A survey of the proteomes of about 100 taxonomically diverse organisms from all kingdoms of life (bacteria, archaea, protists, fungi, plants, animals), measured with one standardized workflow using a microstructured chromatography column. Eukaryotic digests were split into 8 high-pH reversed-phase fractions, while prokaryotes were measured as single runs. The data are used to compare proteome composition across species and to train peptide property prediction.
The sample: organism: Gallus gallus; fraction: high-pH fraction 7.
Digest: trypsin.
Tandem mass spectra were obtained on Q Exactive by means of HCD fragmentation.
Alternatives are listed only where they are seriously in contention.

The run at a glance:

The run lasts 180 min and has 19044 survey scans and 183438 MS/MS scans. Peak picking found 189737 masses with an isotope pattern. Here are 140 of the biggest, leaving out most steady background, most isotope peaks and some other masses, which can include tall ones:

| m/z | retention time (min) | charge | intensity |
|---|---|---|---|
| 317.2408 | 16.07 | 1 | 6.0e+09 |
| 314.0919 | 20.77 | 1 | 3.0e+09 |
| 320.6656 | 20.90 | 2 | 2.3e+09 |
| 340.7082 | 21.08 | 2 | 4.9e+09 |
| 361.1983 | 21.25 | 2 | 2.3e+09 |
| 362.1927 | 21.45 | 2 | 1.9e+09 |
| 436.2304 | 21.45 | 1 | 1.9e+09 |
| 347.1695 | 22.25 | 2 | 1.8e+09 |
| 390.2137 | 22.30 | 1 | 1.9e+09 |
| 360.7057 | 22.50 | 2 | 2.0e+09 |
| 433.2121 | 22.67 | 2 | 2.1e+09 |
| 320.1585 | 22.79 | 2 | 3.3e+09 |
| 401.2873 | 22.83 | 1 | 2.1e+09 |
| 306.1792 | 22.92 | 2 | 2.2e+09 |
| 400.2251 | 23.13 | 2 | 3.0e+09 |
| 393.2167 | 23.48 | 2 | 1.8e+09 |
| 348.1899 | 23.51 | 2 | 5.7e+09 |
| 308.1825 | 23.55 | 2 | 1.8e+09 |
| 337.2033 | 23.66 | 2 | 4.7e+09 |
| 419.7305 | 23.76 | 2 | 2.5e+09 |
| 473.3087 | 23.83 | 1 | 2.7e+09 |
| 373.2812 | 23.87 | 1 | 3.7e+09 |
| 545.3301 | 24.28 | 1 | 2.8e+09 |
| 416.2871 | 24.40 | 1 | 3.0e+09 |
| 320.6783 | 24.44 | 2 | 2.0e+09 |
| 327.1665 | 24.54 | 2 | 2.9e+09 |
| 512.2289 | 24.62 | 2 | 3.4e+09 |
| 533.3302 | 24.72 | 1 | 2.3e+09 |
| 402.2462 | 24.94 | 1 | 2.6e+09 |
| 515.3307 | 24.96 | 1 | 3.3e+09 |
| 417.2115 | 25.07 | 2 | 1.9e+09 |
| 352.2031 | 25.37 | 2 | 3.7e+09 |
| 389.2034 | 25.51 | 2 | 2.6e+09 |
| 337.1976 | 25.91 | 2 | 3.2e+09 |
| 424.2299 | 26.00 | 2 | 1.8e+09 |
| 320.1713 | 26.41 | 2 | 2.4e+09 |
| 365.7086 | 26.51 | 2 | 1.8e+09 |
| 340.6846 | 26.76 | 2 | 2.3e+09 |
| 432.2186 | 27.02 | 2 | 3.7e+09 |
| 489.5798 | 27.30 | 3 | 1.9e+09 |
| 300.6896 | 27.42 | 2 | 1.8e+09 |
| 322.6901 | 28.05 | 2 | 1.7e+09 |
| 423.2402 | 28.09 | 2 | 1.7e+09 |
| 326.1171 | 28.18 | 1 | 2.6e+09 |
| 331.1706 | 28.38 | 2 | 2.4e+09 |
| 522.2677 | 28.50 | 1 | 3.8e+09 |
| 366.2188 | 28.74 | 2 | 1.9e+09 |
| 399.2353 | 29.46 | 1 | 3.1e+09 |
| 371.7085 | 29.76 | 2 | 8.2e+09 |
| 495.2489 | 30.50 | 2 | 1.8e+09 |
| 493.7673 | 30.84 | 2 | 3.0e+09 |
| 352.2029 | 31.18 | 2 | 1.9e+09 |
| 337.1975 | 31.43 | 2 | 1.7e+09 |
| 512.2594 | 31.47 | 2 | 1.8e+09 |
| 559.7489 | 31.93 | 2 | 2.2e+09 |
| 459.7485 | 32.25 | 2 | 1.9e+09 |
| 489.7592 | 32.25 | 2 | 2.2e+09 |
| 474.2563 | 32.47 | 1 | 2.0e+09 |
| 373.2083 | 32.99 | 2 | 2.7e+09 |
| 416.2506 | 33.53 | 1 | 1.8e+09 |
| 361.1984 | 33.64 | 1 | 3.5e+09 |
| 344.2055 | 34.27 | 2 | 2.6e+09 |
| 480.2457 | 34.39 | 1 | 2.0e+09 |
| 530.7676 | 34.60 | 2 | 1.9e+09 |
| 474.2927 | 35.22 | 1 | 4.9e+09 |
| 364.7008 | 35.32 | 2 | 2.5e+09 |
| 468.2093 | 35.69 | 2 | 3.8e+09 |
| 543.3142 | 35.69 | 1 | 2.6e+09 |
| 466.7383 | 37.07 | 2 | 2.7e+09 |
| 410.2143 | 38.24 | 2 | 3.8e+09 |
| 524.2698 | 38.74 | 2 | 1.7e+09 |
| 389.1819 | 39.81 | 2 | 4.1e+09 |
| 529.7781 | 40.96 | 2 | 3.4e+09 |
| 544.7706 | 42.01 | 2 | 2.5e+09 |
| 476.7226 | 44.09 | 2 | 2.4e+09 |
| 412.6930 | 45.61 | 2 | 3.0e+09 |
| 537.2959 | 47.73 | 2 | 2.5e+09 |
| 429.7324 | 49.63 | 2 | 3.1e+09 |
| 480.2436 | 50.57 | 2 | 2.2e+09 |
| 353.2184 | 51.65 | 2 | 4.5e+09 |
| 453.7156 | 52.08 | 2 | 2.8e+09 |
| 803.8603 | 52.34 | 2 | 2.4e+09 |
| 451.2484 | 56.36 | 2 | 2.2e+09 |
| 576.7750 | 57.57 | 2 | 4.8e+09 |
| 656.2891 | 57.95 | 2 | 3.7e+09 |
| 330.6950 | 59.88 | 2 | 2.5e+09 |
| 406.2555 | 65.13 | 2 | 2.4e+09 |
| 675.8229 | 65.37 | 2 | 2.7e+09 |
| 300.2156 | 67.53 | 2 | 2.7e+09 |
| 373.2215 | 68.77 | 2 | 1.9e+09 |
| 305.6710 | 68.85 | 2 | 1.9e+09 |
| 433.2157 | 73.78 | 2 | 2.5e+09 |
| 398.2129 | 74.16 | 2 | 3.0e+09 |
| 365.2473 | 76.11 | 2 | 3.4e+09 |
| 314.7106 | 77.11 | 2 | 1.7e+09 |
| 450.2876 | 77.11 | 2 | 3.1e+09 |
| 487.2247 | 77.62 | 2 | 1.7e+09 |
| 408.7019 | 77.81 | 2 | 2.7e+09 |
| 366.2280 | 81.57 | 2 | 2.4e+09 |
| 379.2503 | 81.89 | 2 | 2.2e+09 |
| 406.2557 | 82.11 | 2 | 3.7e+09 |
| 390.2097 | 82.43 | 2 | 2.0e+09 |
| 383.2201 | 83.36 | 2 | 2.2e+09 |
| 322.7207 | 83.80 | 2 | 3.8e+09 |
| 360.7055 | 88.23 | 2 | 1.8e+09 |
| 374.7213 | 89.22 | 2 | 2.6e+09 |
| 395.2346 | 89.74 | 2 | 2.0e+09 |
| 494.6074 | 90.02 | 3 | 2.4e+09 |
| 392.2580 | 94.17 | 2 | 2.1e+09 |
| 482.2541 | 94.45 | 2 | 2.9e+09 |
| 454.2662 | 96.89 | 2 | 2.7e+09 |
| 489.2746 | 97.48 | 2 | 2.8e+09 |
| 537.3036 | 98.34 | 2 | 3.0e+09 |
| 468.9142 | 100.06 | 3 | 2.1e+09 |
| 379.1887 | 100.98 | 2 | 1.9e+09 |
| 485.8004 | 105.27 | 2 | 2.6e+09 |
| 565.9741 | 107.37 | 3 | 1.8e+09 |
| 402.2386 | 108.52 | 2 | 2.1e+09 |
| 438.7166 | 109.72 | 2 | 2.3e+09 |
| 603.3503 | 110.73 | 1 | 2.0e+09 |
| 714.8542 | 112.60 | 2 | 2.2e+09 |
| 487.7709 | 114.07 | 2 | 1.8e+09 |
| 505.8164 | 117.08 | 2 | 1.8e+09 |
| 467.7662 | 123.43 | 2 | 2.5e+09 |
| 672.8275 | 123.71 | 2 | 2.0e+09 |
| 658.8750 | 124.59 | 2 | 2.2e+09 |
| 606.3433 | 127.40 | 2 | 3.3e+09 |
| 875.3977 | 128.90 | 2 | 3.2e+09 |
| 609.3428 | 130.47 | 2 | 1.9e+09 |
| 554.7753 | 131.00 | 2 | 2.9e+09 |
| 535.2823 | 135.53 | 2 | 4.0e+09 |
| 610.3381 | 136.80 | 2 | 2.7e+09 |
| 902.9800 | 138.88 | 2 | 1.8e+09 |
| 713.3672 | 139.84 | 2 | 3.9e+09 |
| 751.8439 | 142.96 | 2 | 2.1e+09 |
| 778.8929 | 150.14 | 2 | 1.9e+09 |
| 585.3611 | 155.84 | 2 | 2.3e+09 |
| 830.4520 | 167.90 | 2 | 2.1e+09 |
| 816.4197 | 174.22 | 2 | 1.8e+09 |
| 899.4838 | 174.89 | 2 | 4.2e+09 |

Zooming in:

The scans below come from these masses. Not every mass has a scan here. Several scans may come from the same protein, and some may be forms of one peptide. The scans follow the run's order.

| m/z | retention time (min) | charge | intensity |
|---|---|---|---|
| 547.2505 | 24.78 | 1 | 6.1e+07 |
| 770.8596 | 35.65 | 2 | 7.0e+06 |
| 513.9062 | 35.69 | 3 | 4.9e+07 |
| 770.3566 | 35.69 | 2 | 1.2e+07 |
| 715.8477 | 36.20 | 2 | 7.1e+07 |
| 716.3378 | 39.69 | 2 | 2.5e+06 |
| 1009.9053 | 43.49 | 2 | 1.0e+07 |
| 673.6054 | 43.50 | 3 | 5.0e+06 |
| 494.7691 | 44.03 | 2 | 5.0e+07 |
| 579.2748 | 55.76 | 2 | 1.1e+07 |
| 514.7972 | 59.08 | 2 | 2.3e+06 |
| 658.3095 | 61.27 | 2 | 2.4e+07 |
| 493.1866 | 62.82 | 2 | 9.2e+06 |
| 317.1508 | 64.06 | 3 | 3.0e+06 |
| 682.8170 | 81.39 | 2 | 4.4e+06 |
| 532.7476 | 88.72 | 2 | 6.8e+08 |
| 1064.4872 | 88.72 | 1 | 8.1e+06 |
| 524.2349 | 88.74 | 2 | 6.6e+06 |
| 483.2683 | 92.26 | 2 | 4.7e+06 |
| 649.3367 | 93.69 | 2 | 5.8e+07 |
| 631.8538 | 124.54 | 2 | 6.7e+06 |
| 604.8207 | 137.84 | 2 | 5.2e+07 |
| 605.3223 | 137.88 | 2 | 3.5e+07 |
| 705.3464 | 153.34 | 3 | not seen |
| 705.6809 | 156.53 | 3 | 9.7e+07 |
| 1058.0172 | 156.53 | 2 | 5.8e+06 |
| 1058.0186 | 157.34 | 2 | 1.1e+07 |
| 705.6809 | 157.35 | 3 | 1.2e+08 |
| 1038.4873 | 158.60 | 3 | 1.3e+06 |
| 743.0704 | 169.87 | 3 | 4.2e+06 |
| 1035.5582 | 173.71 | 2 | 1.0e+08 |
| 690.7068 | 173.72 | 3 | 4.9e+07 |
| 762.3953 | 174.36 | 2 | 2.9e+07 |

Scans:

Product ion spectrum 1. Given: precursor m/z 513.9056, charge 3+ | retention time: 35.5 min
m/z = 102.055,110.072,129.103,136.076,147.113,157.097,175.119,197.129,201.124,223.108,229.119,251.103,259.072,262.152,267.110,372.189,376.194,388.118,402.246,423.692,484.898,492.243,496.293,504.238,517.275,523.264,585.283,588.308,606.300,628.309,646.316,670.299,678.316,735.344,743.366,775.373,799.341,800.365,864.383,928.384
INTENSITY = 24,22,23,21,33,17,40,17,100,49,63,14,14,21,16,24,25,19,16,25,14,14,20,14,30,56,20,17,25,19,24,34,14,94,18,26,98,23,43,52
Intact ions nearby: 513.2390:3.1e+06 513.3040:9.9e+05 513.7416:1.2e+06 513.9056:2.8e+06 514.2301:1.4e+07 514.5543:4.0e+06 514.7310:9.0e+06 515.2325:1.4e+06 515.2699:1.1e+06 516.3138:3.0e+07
Assigned peaks: 175.119: y1, 262.152: y2, 492.243: y4, 585.283: y10++, 678.316: y12++, 484.898: y13+++, 157.097: a2, 102.055: immonium E, 110.072: immonium H
Candidates:
  SPGEPHSENIETSR, probability 90%
From: Ubiquitin-protein ligase E3A (UBE3A, A0A1D5PTI9)

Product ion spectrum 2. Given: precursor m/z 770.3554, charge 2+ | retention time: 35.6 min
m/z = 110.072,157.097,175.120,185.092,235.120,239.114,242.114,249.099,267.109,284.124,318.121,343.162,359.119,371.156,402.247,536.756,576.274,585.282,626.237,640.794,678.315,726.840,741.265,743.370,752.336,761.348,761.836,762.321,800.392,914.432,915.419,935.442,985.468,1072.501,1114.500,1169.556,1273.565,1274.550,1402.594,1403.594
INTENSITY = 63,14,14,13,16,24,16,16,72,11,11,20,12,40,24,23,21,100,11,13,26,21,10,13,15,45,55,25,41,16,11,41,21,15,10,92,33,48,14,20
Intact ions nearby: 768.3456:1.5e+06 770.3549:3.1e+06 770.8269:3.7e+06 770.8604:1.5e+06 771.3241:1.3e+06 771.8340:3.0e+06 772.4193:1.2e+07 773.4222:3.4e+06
Same neutral mass as scan 1, at another charge and at about the same time. Shared peaks include that scan's y1, y10++ and y12++.
Assigned peaks: 175.120: y1, 935.442: y8, 1072.501: y9, 536.756: y9++, 1169.556: y10, 585.282: y10++, 678.315: y12++, 726.840: y13++, 185.092: b2, 242.114: b3, 371.156: b4, 576.274: y10-H2O++, 640.794: y11-H2O++, 157.097: a2, 343.162: a4, 761.348: precursor-H2O++, 761.836: precursor-NH3++, 235.120: int. PH, 284.124: int. PGE, 110.072: immonium H
Candidates:
  SPGEPHSENIETSR, probability 99%
From: Ubiquitin-protein ligase E3A (UBE3A, A0A1D5PTI9)

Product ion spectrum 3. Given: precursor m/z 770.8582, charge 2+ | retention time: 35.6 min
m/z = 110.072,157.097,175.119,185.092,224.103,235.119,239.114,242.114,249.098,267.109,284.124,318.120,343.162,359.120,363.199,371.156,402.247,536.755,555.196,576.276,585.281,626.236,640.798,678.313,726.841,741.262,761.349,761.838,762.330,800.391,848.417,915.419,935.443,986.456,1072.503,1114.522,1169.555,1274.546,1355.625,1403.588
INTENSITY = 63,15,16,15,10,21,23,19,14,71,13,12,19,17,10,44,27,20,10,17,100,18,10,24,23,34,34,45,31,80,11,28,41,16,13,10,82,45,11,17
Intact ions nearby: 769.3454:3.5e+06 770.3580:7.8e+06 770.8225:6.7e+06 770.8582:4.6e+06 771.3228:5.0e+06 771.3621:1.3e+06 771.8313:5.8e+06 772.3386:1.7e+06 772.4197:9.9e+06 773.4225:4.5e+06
Assigned peaks: 175.119: y1, 363.199: y3, 848.417: y7, 935.443: y8, 1072.503: y9, 536.755: y9++, 1169.555: y10, 585.281: y10++, 1355.625: y12, 678.313: y12++, 726.841: y13++, 185.092: b2, 242.114: b3, 371.156: b4, 576.276: y10-H2O++, 640.798: y11-H2O++, 224.103: b3-H2O, 157.097: a2, 343.162: a4, 761.349: precursor-H2O++, 761.838: precursor-NH3++, 235.119: int. PH, 284.124: int. PGE, 110.072: immonium H
Candidates:
  SPGEPHSENIETSR via the M+1 peak, probability 99%
From: Ubiquitin-protein ligase E3A (UBE3A, A0A1D5PTI9)

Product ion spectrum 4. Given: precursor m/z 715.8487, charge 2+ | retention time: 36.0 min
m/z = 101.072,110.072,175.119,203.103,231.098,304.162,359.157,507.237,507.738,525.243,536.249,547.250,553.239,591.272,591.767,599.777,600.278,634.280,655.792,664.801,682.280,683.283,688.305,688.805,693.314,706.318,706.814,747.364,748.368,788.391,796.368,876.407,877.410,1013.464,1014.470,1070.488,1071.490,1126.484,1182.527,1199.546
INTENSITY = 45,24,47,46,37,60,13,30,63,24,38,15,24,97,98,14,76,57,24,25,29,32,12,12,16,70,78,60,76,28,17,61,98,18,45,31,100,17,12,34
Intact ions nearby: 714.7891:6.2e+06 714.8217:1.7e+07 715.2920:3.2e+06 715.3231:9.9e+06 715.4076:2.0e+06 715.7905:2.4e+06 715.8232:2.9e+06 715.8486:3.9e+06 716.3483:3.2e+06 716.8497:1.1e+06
Assigned peaks: 788.391: y7, 101.072: immonium Q
Candidates:
  IGENTQGDNNLQK, probability 60%
From: Ubiquitin-protein ligase E3A (UBE3A, A0A1D5PTI9), if the peptide is right

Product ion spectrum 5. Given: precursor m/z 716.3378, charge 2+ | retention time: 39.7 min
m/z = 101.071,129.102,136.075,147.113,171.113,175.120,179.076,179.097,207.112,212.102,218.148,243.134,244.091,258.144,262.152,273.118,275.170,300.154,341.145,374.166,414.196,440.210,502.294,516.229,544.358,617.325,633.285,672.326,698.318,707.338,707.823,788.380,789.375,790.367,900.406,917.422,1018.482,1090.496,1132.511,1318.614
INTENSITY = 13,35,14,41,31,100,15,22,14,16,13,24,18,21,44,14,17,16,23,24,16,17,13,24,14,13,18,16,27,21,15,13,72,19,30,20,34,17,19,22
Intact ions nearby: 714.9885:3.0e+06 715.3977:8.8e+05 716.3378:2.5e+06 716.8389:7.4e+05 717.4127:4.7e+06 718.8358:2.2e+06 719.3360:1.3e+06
Assigned peaks: 147.113: y1, 275.170: y2, 502.294: y4, 617.325: y5, 789.375: y7, 917.422: y8, 1018.482: y9, 1132.511: y10, 171.113: b2, 300.154: b3, 414.196: b4, 129.102: y1-H2O, 258.144: y2-NH3, 900.406: y8-NH3, 707.338: precursor-H2O++, 707.823: precursor-NH3++, 101.071: immonium Q
Candidates:
  IGENTQGDN[Deamidated]NLQK, probability 90%
  IGENTQGDNN[Deamidated]LQK, probability 5%
The peaks do not settle the modification site.
From: Ubiquitin-protein ligase E3A (UBE3A, A0A1D5PTI9)

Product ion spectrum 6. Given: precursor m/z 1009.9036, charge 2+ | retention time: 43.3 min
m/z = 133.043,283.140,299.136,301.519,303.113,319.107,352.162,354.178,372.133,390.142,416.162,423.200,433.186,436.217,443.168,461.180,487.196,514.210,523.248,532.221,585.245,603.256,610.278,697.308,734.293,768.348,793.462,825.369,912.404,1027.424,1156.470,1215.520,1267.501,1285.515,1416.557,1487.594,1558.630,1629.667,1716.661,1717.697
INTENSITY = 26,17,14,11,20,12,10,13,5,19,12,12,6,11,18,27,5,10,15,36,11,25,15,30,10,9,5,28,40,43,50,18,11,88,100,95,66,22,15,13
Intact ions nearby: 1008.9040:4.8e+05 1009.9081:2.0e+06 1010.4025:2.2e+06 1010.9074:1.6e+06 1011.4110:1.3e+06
Assigned peaks: 436.217: y4, 523.248: y5, 610.278: y6, 697.308: y7, 768.348: y8, 825.369: y9, 912.404: y10, 1027.424: y11, 1156.470: y12, 1285.515: y13, 1416.557: y14, 1487.594: y15, 1558.630: y16, 1629.667: y17, 303.113: b3, 390.142: b4, 461.180: b5, 532.221: b6, 603.256: b7, 734.293: b8, 1267.501: y13-H2O, 372.133: b4-H2O, 443.168: b5-H2O, 585.245: b7-H2O, 433.186: a5, 319.107: int. AC[Carbamidomethyl]S, 133.043: immonium C(cam)
Candidates:
  AAC[Carbamidomethyl]SAAAMEEDSGASSSSSSR, probability 99%
From: Ubiquitin-protein ligase E3A (UBE3A, A0A1D5PTI9)

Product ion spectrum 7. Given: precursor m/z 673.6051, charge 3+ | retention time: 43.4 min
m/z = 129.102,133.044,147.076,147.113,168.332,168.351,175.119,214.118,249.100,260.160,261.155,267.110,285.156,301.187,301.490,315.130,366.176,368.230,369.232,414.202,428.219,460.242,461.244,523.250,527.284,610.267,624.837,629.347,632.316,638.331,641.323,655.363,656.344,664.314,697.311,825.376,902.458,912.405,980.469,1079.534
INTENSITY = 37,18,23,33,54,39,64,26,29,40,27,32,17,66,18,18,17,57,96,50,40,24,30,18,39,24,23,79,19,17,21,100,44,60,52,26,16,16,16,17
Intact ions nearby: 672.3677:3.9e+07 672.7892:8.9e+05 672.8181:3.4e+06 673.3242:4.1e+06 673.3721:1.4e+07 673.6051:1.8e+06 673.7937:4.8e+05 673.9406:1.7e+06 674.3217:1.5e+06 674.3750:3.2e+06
Same neutral mass as scan 6, at another charge and at about the same time. The peaks in common include scan 6's y5, y7, y9 and y10.
Assigned peaks: 175.119: y1, 523.250: y5, 697.311: y7, 825.376: y9, 912.405: y10, 133.044: immonium C(cam)
Candidates:
  AAC[Carbamidomethyl]SAAAMEEDSGASSSSSSR, probability 90%
From: Ubiquitin-protein ligase E3A (UBE3A, A0A1D5PTI9)

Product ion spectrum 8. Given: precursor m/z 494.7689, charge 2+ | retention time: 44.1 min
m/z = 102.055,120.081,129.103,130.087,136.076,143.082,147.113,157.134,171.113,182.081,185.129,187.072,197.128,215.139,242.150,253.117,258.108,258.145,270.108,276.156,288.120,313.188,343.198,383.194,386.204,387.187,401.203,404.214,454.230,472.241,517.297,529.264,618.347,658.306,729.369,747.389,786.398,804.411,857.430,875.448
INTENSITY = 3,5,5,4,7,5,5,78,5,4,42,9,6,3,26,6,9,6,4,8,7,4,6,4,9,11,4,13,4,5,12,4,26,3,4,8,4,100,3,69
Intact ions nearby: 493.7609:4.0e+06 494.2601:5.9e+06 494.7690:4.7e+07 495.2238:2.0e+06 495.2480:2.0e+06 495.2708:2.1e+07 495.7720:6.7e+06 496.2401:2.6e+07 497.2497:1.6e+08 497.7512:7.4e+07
Assigned peaks: 147.113: y1, 276.156: y2, 404.214: y3, 517.297: y4, 618.347: y5, 747.389: y6, 804.411: y7, 875.448: y8, 185.129: b2, 242.150: b3, 472.241: b5, 129.103: y1-H2O, 130.087: y1-NH3, 258.145: y2-H2O, 386.204: y3-H2O, 387.187: y3-NH3, 786.398: y7-H2O, 857.430: y8-H2O, 454.230: b5-H2O, 157.134: a2, 187.072: int. GE, 197.128: int. TL-H2O, 215.139: int. TL, 258.108: int. QE, 270.108: int. GET-H2O, 288.120: int. GET, 343.198: int. TLQ, 401.203: int. GETL, 102.055: immonium E
Candidates:
  LAGETLQEK, probability 99%
From: Complex I assembly factor TIMMDC1, mitochondrial (TIMMDC1, E1BSW8)

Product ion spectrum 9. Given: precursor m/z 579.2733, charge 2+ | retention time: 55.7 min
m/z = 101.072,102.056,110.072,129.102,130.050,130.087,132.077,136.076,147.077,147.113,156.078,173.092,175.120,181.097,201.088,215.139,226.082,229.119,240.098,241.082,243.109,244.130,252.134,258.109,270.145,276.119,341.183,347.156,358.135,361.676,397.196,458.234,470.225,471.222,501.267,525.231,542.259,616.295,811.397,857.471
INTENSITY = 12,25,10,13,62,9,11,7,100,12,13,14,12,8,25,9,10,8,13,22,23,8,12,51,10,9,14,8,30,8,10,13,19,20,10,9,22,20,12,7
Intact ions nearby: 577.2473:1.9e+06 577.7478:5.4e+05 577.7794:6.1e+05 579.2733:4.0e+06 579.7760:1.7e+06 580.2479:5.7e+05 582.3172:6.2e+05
Assigned peaks: 147.077: y1, 276.119: y2, 347.156: y3, 616.295: y6, 243.109: b2, 358.135: b3, 471.222: b4, 542.259: b5, 811.397: b8, 130.050: y1-NH3, 258.109: y2-H2O, 226.082: b2-NH3, 525.231: b5-NH3, 173.092: int. TA, 201.088: int. AE, 229.119: int. DL, 244.130: int. TAA, 252.134: int. APT-H2O, 270.145: int. APT, 341.183: int. APTA, 470.225: int. PTAAE, 101.072: immonium Q, 102.056: immonium E
Candidates:
  NQDLAPTAAEQ, probability 99%
From: Interleukin enhancer binding factor 2 (ILF2, A0A8V1A7Y0)

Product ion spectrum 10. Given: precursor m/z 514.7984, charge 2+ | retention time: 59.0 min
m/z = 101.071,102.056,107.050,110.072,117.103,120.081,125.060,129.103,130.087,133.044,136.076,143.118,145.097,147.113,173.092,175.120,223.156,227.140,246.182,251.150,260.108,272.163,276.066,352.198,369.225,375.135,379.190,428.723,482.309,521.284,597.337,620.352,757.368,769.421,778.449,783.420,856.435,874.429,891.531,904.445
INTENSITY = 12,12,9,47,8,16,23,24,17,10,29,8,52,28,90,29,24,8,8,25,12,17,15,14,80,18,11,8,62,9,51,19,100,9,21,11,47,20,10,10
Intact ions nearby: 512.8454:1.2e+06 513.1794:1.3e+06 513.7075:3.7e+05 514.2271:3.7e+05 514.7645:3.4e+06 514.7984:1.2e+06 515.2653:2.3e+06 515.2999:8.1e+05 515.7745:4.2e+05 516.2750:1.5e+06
Assigned peaks: 147.113: y1, 246.182: y2, 778.449: y7, 891.531: y8, 251.150: b2, 521.284: b5, 620.352: b6, 783.420: b7, 129.103: y1-H2O, 130.087: y1-NH3, 223.156: a2, 110.072: immonium H, 136.076: immonium Y
Candidates:
  HLVGNVYVK, probability 99%
From: Splicing factor U2AF 35 kDa subunit (U2AF1, Q01081, Homo sapiens) (or a close relative)

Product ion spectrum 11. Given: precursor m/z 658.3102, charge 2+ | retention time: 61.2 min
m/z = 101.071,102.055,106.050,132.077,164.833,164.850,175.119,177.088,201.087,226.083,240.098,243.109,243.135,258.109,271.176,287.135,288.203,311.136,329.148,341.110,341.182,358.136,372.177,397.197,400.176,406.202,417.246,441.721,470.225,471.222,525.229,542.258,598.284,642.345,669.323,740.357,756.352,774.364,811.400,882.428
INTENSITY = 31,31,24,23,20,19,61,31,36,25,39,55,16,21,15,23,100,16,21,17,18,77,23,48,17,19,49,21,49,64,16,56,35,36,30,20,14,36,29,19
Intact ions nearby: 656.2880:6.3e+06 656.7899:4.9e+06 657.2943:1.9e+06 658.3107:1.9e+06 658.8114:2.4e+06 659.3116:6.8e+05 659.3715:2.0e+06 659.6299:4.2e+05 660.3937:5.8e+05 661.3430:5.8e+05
Relative to scan 9, this peptide measures about 158.07 Da heavier. Recurring here: scan 9's b2, b3, b4, b5 and b8. Moved by the same mass: that scan's y6 to 774.364 (y8 here).
Assigned peaks: 106.050: y1, 177.088: y2, 774.364: y8, 243.109: b2, 358.136: b3, 471.222: b4, 542.258: b5, 740.357: b7, 811.400: b8, 882.428: b9, 287.135: y3-H2O, 756.352: y8-H2O, 226.083: b2-NH3, 341.110: b3-NH3, 525.229: b5-NH3, 311.136: int. AEQ-H2O, 329.148: int. AEQ, 341.182: int. APTA, 470.225: int. PTAAE, 598.284: int. PTAAEQ, 101.071: immonium Q, 102.055: immonium E
Candidates:
  NQDLAPTAAEQAS, probability 99%
From: Interleukin enhancer binding factor 2 (ILF2, A0A8V1A7Y0)

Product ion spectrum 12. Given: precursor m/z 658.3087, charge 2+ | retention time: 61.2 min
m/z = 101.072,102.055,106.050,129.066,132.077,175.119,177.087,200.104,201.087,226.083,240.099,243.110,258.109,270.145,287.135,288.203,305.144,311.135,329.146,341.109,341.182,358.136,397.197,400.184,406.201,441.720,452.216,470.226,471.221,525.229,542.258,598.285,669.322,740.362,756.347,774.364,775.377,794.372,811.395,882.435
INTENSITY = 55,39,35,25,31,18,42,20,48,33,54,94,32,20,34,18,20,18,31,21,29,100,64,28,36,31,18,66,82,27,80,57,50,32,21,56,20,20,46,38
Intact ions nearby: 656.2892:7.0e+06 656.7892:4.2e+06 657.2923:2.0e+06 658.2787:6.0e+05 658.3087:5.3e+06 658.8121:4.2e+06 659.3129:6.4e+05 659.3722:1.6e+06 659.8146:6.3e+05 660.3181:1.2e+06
The same precursor as scan 11 and at about the same time. Shared peaks include scan 11's b4, b5, b7, b8, b9, y1, y2 and y8.
Assigned peaks: 106.050: y1, 177.087: y2, 305.144: y3, 774.364: y8, 243.110: b2, 358.136: b3, 471.221: b4, 542.258: b5, 740.362: b7, 811.395: b8, 882.435: b9, 287.135: y3-H2O, 756.347: y8-H2O, 226.083: b2-NH3, 341.109: b3-NH3, 525.229: b5-NH3, 794.372: b8-NH3, 200.104: int. QA, 201.087: int. AE, 240.099: int. EQ-H2O, 258.109: int. EQ, 270.145: int. APT, 311.135: int. AEQ-H2O, 329.146: int. AEQ, 341.182: int. APTA, 400.184: int. AAEQ, 470.226: int. PTAAE, 598.285: int. PTAAEQ, 101.072: immonium Q, 102.055: immonium E
Candidates:
  NQDLAPTAAEQAS, probability 99%
From: Interleukin enhancer binding factor 2 (ILF2, A0A8V1A7Y0)

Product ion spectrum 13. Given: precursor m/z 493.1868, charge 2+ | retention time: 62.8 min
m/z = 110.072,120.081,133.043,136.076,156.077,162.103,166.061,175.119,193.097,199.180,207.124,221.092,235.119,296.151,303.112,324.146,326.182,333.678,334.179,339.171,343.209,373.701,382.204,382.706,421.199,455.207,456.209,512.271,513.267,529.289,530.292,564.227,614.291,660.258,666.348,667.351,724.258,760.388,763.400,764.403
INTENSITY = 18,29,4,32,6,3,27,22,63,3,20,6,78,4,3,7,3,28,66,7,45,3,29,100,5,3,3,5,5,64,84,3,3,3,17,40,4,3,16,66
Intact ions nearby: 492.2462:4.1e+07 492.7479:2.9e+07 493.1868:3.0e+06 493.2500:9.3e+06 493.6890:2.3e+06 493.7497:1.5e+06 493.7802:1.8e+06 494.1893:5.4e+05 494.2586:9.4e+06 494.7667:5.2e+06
Assigned peaks: 156.077: y1, 303.112: y2, 564.227: y4, 724.258: y5, 660.258: y5-CH4SO, 110.072: immonium H, 120.081: immonium F, 133.043: immonium C(cam)
Candidates:
  GGFC[Carbamidomethyl]NFM[Oxidation]H, probability 65%
From: Splicing factor U2AF 35 kDa subunit (U2AF1, Q01081, Homo sapiens) (or a close relative), if the peptide is right

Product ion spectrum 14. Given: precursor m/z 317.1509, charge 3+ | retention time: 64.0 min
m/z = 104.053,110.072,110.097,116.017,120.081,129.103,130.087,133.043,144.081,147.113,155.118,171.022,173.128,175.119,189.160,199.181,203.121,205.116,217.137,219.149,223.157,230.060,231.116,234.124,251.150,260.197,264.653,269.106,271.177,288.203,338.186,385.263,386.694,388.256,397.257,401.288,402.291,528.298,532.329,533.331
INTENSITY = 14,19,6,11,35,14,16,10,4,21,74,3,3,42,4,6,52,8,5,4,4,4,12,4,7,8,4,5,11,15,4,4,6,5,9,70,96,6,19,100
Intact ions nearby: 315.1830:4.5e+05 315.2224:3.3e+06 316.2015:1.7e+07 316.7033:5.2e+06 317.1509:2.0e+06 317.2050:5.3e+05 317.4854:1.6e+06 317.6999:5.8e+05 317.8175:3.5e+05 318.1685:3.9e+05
Assigned peaks: 147.113: y1, 260.197: y2, 397.257: y3, 528.298: y4, 264.653: y4++, 338.186: y5++, 129.103: y1-H2O, 130.087: y1-NH3, 386.694: y6-NH3++, 133.043: a1, 104.053: immonium M, 110.072: immonium H, 120.081: immonium F
Candidates:
  C[Carbamidomethyl]NFMHLK, probability 90%
From: Splicing factor U2AF 35 kDa subunit (U2AF1, Q01081, Homo sapiens) (or a close relative)

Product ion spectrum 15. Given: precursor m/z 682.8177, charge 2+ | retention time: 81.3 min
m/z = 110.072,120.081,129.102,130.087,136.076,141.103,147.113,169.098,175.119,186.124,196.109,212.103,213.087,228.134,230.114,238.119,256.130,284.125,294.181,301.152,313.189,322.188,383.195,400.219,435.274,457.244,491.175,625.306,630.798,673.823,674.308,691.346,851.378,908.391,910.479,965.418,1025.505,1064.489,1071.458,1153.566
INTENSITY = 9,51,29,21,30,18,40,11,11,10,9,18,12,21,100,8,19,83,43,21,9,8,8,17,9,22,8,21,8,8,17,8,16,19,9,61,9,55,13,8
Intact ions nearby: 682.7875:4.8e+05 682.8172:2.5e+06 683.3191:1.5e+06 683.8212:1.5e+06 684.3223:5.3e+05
Assigned peaks: 147.113: y1, 294.181: y2, 457.244: y3, 691.346: y5, 851.378: y6, 965.418: y7, 1064.489: y8, 625.306: y9++, 301.152: b2, 400.219: b3, 908.391: b7, 1071.458: b8, 129.102: y1-H2O, 130.087: y1-NH3, 284.125: b2-NH3, 383.195: b3-NH3, 674.308: precursor-NH3++, 120.081: immonium F, 136.076: immonium Y
Candidates:
  DK[Carbamidomethyl]VNC[Carbamidomethyl]SFYFK, probability 75%
From: Splicing factor U2AF 35 kDa subunit (U2AF1, Q01081, Homo sapiens) (or a close relative), if the peptide is right

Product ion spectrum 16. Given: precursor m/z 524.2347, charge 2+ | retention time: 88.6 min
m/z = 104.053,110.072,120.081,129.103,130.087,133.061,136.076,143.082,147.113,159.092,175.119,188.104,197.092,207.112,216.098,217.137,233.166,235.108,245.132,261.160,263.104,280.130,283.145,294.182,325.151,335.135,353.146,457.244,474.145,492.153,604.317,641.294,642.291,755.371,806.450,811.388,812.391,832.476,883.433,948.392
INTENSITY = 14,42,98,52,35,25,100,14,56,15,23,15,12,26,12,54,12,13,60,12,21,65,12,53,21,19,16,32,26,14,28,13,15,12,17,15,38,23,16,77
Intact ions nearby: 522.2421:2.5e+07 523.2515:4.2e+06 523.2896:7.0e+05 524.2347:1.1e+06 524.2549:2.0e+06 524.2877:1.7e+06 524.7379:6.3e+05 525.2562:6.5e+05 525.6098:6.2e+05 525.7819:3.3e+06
Assigned peaks: 147.113: y1, 294.182: y2, 457.244: y3, 604.317: y4, 948.392: y7, 197.092: b2, 129.103: y1-H2O, 130.087: y1-NH3, 207.112: int. SF-CO, 235.108: int. SF, 492.153: int. N[Ammonia-loss]C[Carbamidomethyl]SF, 120.081: immonium F, 136.076: immonium Y
Candidates:
  VN[Ammonia-loss]C[Carbamidomethyl]SFYFK, probability 75%
From: Splicing factor U2AF 35 kDa subunit (U2AF1, Q01081, Homo sapiens) (or a close relative), if the peptide is right

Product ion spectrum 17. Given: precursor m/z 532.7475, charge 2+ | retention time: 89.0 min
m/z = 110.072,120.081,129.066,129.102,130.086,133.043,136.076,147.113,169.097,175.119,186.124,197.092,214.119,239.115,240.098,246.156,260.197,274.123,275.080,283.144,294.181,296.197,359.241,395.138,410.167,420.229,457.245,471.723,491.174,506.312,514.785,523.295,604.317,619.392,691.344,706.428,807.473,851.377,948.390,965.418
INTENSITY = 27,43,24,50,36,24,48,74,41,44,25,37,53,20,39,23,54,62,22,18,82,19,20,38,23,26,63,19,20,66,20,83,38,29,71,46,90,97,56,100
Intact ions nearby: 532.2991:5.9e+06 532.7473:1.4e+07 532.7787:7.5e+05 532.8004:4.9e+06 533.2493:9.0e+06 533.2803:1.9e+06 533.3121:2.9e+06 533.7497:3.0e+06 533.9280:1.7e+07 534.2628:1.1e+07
Assigned peaks: 147.113: y1, 294.181: y2, 457.245: y3, 604.317: y4, 691.344: y5, 851.377: y6, 965.418: y7, 214.119: b2, 129.102: y1-H2O, 130.086: y1-NH3, 948.390: y7-NH3, 197.092: b2-NH3, 186.124: a2, 275.080: int. NC[Carbamidomethyl], 395.138: int. C[Carbamidomethyl]SF, 120.081: immonium F, 133.043: immonium C(cam), 136.076: immonium Y
Candidates:
  VNC[Carbamidomethyl]SFYFK, probability 99%
From: Splicing factor U2AF 35 kDa subunit (U2AF1, Q01081, Homo sapiens) (or a close relative)

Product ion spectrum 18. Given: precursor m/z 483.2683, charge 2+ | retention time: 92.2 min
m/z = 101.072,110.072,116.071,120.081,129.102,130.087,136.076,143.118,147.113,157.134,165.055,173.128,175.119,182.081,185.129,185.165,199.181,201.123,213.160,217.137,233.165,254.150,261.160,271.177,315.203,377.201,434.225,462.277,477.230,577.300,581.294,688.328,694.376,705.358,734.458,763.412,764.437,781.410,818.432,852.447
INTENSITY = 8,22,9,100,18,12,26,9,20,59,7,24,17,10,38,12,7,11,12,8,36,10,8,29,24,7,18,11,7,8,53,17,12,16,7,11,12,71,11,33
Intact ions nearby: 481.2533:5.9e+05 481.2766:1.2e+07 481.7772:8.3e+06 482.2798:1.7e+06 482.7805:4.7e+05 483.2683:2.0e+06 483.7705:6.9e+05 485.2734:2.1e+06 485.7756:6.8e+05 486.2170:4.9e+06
Assigned peaks: 147.113: y1, 377.201: y3, 434.225: y4, 581.294: y5, 694.376: y6, 781.410: y7, 852.447: y8, 185.129: b2, 129.102: y1-H2O, 130.087: y1-NH3, 254.150: b3-H2O, 157.134: a2, 173.128: int. SI-CO, 201.123: int. SI, 233.165: int. IF-CO, 261.160: int. IF, 120.081: immonium F
Candidates:
  LASIFGTEK, probability 99%
From: Splicing factor U2AF 35 kDa subunit (U2AF1, Q01081, Homo sapiens) (or a close relative)

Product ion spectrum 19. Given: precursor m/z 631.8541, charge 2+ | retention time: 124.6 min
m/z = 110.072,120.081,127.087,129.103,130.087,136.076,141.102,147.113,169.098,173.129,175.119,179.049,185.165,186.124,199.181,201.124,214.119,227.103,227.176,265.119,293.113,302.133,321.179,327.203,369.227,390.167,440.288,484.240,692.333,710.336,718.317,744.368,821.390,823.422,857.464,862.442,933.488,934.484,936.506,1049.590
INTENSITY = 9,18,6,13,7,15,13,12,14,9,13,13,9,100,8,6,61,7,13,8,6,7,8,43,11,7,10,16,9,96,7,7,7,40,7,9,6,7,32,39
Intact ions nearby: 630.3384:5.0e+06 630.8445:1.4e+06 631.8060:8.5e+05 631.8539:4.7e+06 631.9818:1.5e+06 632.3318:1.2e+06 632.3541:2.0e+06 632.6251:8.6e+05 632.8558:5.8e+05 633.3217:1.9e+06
Assigned peaks: 147.113: y1, 321.179: y3, 484.240: y4, 710.336: y6, 823.422: y7, 936.506: y8, 1049.590: y9, 214.119: b2, 327.203: b3, 440.288: b4, 129.103: y1-H2O, 130.087: y1-NH3, 692.333: y6-H2O, 186.124: a2, 199.181: int. LL-CO, 227.103: int. PE, 227.176: int. LL, 265.119: int. EY-CO, 293.113: int. EY, 390.167: int. PEY, 136.076: immonium Y
Candidates:
  NVLLLPEYSSK, probability 99%
From: Ubiquitin-protein ligase E3A (UBE3A, A0A1D5PTI9)

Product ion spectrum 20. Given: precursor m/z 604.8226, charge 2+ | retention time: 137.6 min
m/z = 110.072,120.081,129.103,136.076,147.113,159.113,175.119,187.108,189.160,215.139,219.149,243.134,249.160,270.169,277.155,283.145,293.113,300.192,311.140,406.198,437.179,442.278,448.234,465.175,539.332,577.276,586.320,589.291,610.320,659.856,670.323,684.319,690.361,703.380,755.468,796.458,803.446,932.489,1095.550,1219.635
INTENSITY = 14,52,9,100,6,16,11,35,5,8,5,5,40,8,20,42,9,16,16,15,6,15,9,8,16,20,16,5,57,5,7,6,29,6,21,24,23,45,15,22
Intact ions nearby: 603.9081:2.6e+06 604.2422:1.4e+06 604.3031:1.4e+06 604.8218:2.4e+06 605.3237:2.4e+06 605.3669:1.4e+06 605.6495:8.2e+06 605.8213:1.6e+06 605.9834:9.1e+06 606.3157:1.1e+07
Assigned peaks: 175.119: y1, 448.234: y3, 577.276: y4, 690.361: y5, 803.446: y6, 932.489: y7, 1095.550: y8, 277.155: b2, 406.198: b3, 249.160: a2, 215.139: int. EI-CO, 243.134: int. EI, 293.113: int. YE, 136.076: immonium Y
Candidates:
  IYEILELC[Carbamidomethyl]R, probability 99%
From: Ubiquitin-protein ligase E3A (UBE3A, A0A1D5PTI9)

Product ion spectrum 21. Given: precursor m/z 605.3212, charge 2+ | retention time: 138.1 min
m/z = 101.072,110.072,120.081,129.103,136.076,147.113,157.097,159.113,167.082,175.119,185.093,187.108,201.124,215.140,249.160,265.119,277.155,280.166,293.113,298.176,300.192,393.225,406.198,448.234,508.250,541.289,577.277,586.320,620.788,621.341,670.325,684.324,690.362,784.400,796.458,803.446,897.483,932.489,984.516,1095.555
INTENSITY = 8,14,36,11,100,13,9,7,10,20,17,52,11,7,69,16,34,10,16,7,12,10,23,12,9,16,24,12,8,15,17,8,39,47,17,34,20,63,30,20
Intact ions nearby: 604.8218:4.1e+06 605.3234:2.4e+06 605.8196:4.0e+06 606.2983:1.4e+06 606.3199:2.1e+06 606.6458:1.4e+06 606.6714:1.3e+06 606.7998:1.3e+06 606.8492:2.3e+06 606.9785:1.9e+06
Assigned peaks: 175.119: y1, 448.234: y3, 577.277: y4, 690.362: y5, 803.446: y6, 932.489: y7, 1095.555: y8, 277.155: b2, 406.198: b3, 393.225: y6-H2O++, 249.160: a2, 265.119: int. YE-CO, 293.113: int. YE, 136.076: immonium Y
Candidates:
  IYEILELC[Carbamidomethyl]R via the M+1 peak, probability 99%
From: Ubiquitin-protein ligase E3A (UBE3A, A0A1D5PTI9)

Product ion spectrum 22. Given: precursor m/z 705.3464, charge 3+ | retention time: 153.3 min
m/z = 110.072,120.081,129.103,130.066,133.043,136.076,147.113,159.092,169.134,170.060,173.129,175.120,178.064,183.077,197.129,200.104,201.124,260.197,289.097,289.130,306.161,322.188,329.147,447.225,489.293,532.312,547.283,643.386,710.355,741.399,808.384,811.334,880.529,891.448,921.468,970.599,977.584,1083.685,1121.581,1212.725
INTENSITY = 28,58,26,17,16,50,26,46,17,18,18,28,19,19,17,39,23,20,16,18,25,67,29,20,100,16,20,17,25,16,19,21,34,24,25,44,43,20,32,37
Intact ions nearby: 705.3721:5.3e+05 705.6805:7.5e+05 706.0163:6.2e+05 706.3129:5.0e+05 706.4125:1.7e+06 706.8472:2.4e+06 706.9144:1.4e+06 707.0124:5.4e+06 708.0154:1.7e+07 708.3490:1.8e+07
Assigned peaks: 175.120: y1, 322.188: y2, 741.399: y13++, 306.161: a2, 110.072: immonium H, 120.081: immonium F, 159.092: immonium W
Candidates:
  WFNGQPIHAELSPVTDFR, probability 60%
From: Splicing factor U2AF 35 kDa subunit (U2AF1, Q01081, Homo sapiens), if the peptide is right

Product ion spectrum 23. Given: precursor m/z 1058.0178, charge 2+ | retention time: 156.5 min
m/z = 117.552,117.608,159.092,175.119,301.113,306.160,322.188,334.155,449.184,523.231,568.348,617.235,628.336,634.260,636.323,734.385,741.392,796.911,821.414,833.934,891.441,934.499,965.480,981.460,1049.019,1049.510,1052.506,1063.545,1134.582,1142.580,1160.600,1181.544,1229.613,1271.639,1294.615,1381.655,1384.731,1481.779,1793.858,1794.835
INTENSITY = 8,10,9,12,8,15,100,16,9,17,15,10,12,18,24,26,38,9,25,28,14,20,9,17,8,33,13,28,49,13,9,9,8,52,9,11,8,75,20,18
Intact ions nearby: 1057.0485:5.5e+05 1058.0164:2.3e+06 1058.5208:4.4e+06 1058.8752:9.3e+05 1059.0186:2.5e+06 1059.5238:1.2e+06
Assigned peaks: 175.119: y1, 322.188: y2, 734.385: y6, 821.414: y7, 934.499: y8, 1063.545: y9, 1134.582: y10, 1271.639: y11, 636.323: y11++, 1384.731: y12, 1481.779: y13, 741.392: y13++, 833.934: y15++, 891.441: y16++, 334.155: b2, 449.184: b3, 634.260: b5, 981.460: b8, 1052.506: b9, 1181.544: b10, 1294.615: b11, 1381.655: b12, 1793.858: b16, 796.911: y14-NH3++, 617.235: b5-NH3, 306.160: a2, 1049.019: precursor-H2O++, 1049.510: precursor-NH3++, 301.113: int. N[Deamidated]GQ, 159.092: immonium W
Candidates:
  WFN[Deamidated]GQPIHAELSPVTDFR, probability 99%
From: Splicing factor U2AF 35 kDa subunit (U2AF1, Q01081, Homo sapiens)

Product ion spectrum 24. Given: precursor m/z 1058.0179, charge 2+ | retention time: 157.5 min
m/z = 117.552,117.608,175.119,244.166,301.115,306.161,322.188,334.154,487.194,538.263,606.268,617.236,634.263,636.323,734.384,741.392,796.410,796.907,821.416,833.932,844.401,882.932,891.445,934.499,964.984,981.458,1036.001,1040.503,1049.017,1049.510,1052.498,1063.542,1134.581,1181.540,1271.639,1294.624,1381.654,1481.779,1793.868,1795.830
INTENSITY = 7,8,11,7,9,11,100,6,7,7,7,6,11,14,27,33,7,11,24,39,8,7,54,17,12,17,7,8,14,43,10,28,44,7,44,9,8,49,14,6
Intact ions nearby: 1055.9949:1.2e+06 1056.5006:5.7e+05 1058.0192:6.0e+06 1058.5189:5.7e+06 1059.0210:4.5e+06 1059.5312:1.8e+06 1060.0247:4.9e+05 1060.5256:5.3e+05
The same precursor as scan 23. The peaks in common include scan 23's y9, y10, y11, y11++, y13, y13++, y15++ and y16++.
Assigned peaks: 175.119: y1, 322.188: y2, 538.263: y4, 734.384: y6, 821.416: y7, 934.499: y8, 1063.542: y9, 1134.581: y10, 1271.639: y11, 636.323: y11++, 1481.779: y13, 741.392: y13++, 833.932: y15++, 891.445: y16++, 964.984: y17++, 334.154: b2, 634.263: b5, 844.401: b7, 981.458: b8, 1052.498: b9, 1181.540: b10, 1294.624: b11, 1381.654: b12, 796.410: y14-H2O++, 796.907: y14-NH3++, 882.932: y16-NH3++, 617.236: b5-NH3, 306.161: a2, 606.268: a5, 1049.017: precursor-H2O++, 1049.510: precursor-NH3++, 301.115: int. N[Deamidated]GQ
Candidates:
  WFN[Deamidated]GQPIHAELSPVTDFR, probability 98%
From: Splicing factor U2AF 35 kDa subunit (U2AF1, Q01081, Homo sapiens)

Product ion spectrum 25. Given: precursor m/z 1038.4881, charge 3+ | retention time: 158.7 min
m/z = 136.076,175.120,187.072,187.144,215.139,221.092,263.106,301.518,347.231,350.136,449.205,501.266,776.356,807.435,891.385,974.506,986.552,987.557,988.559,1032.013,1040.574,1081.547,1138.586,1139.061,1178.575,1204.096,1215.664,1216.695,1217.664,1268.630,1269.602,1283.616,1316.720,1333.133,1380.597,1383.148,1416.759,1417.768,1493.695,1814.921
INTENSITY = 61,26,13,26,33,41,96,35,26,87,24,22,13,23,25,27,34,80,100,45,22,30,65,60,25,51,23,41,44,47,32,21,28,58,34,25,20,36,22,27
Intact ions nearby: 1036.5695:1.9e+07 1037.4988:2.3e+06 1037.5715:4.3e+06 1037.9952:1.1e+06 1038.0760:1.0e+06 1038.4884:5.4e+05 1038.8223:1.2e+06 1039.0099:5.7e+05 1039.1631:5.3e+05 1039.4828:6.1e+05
Assigned peaks: 175.120: y1, 1032.013: y17++, 1081.547: y18++, 1204.096: y20++, 1333.133: y22++, 221.092: b2, 350.136: b3, 449.205: b4, 136.076: immonium Y
Candidates:
  YGEVEEMNVC[Carbamidomethyl]DNLGDHLVGNVYVK[Carbamidomethyl]FR, probability 25%
  YGEVEEMNVC[Carbamidomethyl]DNLGDH[Carbamidomethyl]LVGNVYVKFR, probability 10%
The peaks do not settle the modification site.
From: Splicing factor U2AF 35 kDa subunit (U2AF1, Q01081, Homo sapiens), if the peptide is right

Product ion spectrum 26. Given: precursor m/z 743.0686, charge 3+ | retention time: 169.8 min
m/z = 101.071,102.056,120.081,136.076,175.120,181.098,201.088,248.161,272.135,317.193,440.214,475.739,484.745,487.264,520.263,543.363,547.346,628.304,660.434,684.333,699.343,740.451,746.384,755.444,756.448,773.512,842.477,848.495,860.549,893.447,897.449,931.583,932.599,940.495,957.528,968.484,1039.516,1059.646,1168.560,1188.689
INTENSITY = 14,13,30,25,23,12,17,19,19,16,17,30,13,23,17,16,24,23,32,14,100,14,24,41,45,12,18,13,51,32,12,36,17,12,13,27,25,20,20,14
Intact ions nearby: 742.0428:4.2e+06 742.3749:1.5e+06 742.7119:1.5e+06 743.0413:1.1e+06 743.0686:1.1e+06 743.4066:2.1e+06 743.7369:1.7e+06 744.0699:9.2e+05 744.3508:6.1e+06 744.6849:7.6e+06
Assigned peaks: 248.161: y2, 547.346: y5, 660.434: y6, 773.512: y7, 860.549: y8, 931.583: y9, 1059.646: y10, 1188.689: y11, 272.135: b2, 628.304: b5, 699.343: b6, 897.449: b8, 968.484: b9, 484.745: b9++, 1039.516: b10, 520.263: b10++, 1168.560: b11, 684.333: b13++, 440.214: b8-H2O++, 475.739: b9-H2O++, 201.088: int. AE, 101.071: immonium Q, 102.056: immonium E
Candidates:
  RN[Deamidated]QDLAPTAAEQASILSLVTK, probability 90%
  RNQ[Deamidated]DLAPTAAEQASILSLVTK, probability 10%
The peaks do not settle the modification site.
From: Interleukin enhancer binding factor 2 (ILF2, A0A8V1A7Y0)

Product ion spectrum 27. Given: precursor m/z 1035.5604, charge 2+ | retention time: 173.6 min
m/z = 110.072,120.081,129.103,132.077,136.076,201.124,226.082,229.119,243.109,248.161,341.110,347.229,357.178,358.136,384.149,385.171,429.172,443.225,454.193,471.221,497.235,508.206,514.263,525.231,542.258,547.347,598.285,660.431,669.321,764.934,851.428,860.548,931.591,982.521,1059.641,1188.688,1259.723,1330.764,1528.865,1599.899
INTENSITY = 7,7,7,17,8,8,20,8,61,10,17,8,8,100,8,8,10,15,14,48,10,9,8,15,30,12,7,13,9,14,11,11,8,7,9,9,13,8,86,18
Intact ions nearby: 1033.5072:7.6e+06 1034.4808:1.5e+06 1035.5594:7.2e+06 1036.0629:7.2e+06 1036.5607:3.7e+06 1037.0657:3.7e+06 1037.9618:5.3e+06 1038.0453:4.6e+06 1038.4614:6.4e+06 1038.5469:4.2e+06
Compared with scan 11, the neutral mass is about 754.50 Da heavier. Shared peaks include scan 11's b2, b3, b4 and b5. Moved by the same mass: scan 11's y1 to 860.548 (y8 here), y2 to 931.591 (y9 here), y8 to 1528.865 (y15 here).
Assigned peaks: 248.161: y2, 347.229: y3, 547.347: y5, 660.431: y6, 860.548: y8, 931.591: y9, 1059.641: y10, 1188.688: y11, 1259.723: y12, 1330.764: y13, 1528.865: y15, 764.934: y15++, 1599.899: y16, 243.109: b2, 358.136: b3, 471.221: b4, 542.258: b5, 129.103: y1-H2O, 226.082: b2-NH3, 341.110: b3-NH3, 454.193: b4-NH3, 525.231: b5-NH3, 443.225: a4, 514.263: a5, 201.124: int. SI, 229.119: int. DL, 357.178: int. QDL, 598.285: int. PTAAEQ
Candidates:
  NQDLAPTAAEQASILSLVTK, probability 99%
From: Interleukin enhancer binding factor 2 (ILF2, A0A8V1A7Y0)

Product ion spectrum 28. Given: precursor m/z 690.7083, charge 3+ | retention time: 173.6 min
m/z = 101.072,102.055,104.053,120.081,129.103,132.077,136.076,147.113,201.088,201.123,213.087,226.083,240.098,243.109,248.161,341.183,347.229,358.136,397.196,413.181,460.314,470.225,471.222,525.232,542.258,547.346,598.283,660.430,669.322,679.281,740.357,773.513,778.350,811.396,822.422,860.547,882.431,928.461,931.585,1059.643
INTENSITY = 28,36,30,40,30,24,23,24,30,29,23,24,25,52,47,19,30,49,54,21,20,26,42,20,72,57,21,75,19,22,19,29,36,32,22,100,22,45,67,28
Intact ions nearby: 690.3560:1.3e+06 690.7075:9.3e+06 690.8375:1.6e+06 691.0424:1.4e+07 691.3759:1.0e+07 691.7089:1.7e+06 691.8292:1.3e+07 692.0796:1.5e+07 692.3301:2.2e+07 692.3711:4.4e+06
Same neutral mass as scan 27, in a different charge state and at about the same time. Recurring here: scan 27's b5, y2, y3, y5, y6, y8, y9 and y10.
Assigned peaks: 147.113: y1, 248.161: y2, 347.229: y3, 460.314: y4, 547.346: y5, 660.430: y6, 773.513: y7, 860.547: y8, 931.585: y9, 1059.643: y10, 243.109: b2, 358.136: b3, 471.222: b4, 542.258: b5, 740.357: b7, 811.396: b8, 882.431: b9, 129.103: y1-H2O, 226.083: b2-NH3, 525.232: b5-NH3, 201.088: int. AE, 201.123: int. SI, 341.183: int. APTA, 470.225: int. PTAAE, 598.283: int. PTAAEQ, 101.072: immonium Q, 102.055: immonium E
Candidates:
  NQDLAPTAAEQASILSLVTK, probability 99%
From: Interleukin enhancer binding factor 2 (ILF2, A0A8V1A7Y0)

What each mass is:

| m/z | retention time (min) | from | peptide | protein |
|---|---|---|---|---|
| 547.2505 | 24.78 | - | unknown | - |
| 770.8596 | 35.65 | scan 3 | SPGEPHSENIETSR via the M+1 peak | UBE3A |
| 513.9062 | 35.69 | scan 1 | SPGEPHSENIETSR | UBE3A |
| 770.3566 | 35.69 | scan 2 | SPGEPHSENIETSR | UBE3A |
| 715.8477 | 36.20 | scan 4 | IGENTQGDNNLQK (uncertain) | UBE3A, if the peptide is right |
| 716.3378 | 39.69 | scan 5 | IGENTQGDN[Deamidated]NLQK (site uncertain) | UBE3A |
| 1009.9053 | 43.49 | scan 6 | AAC[Carbamidomethyl]SAAAMEEDSGASSSSSSR | UBE3A |
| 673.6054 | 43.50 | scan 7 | AAC[Carbamidomethyl]SAAAMEEDSGASSSSSSR | UBE3A |
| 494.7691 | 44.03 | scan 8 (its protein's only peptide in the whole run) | LAGETLQEK | TIMMDC1 (rests on one peptide) |
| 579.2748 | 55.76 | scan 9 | NQDLAPTAAEQ | ILF2 |
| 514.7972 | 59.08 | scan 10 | HLVGNVYVK | U2AF1 (or a close relative) |
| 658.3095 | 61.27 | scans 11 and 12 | NQDLAPTAAEQAS | ILF2 |
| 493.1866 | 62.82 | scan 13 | GGFC[Carbamidomethyl]NFM[Oxidation]H (uncertain) | U2AF1 (or a close relative), if the peptide is right |
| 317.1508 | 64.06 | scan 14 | C[Carbamidomethyl]NFMHLK | U2AF1 (or a close relative) |
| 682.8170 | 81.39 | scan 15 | DK[Carbamidomethyl]VNC[Carbamidomethyl]SFYFK (uncertain) | U2AF1 (or a close relative), if the peptide is right |
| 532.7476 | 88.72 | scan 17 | VNC[Carbamidomethyl]SFYFK | U2AF1 (or a close relative) |
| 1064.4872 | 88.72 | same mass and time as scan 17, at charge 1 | VNC[Carbamidomethyl]SFYFK | U2AF1 (or a close relative) |
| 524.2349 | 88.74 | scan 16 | VN[Ammonia-loss]C[Carbamidomethyl]SFYFK (uncertain) | U2AF1 (or a close relative), if the peptide is right |
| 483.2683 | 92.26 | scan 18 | LASIFGTEK | U2AF1 (or a close relative) |
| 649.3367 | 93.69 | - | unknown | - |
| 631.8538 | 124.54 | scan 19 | NVLLLPEYSSK | UBE3A |
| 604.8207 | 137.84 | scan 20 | IYEILELC[Carbamidomethyl]R | UBE3A |
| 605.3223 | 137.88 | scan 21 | IYEILELC[Carbamidomethyl]R via the M+1 peak | UBE3A |
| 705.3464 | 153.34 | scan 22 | WFNGQPIHAELSPVTDFR (uncertain) | U2AF1, if the peptide is right |
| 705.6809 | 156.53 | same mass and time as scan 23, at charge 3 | WFN[Deamidated]GQPIHAELSPVTDFR | U2AF1 |
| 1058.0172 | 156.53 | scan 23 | WFN[Deamidated]GQPIHAELSPVTDFR | U2AF1 |
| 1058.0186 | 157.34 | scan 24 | WFN[Deamidated]GQPIHAELSPVTDFR | U2AF1 |
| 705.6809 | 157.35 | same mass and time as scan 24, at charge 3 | WFN[Deamidated]GQPIHAELSPVTDFR | U2AF1 |
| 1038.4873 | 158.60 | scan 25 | YGEVEEMNVC[Carbamidomethyl]DNLGDHLVGNVYVK[Carbamidomethyl]FR (only a guess) | U2AF1, if the peptide is right |
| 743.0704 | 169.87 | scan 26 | RN[Deamidated]QDLAPTAAEQASILSLVTK (site uncertain) | ILF2 |
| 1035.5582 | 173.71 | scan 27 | NQDLAPTAAEQASILSLVTK | ILF2 |
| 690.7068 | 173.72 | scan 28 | NQDLAPTAAEQASILSLVTK | ILF2 |
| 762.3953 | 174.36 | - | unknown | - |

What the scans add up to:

- Scans 1, 2, 3, 5, 6, 7, 19, 20 and 21: 5 peptides of Ubiquitin-protein ligase E3A (UBE3A, A0A1D5PTI9). These scans cover residues 8-21, 135-143, 198-231 and 850-860 of its 880 residues. Scan 4 may belong here too.
- Scans 9, 11, 12, 26, 27 and 28: 4 peptides of Interleukin enhancer binding factor 2 (ILF2, A0A8V1A7Y0). These scans cover residues 157-177 of its 487 residues.
- Scans 10, 14, 17, 18, 23 and 24: 5 peptides of Splicing factor U2AF 35 kDa subunit (U2AF1, Q01081, Homo sapiens). These scans cover residues 5-13, 16-23, 108-116, 134-151 and 169-175 of its 240 residues. 4 of the peptides could also come from a close relative. Scans 13, 15, 16, 22 and 25 may belong here too.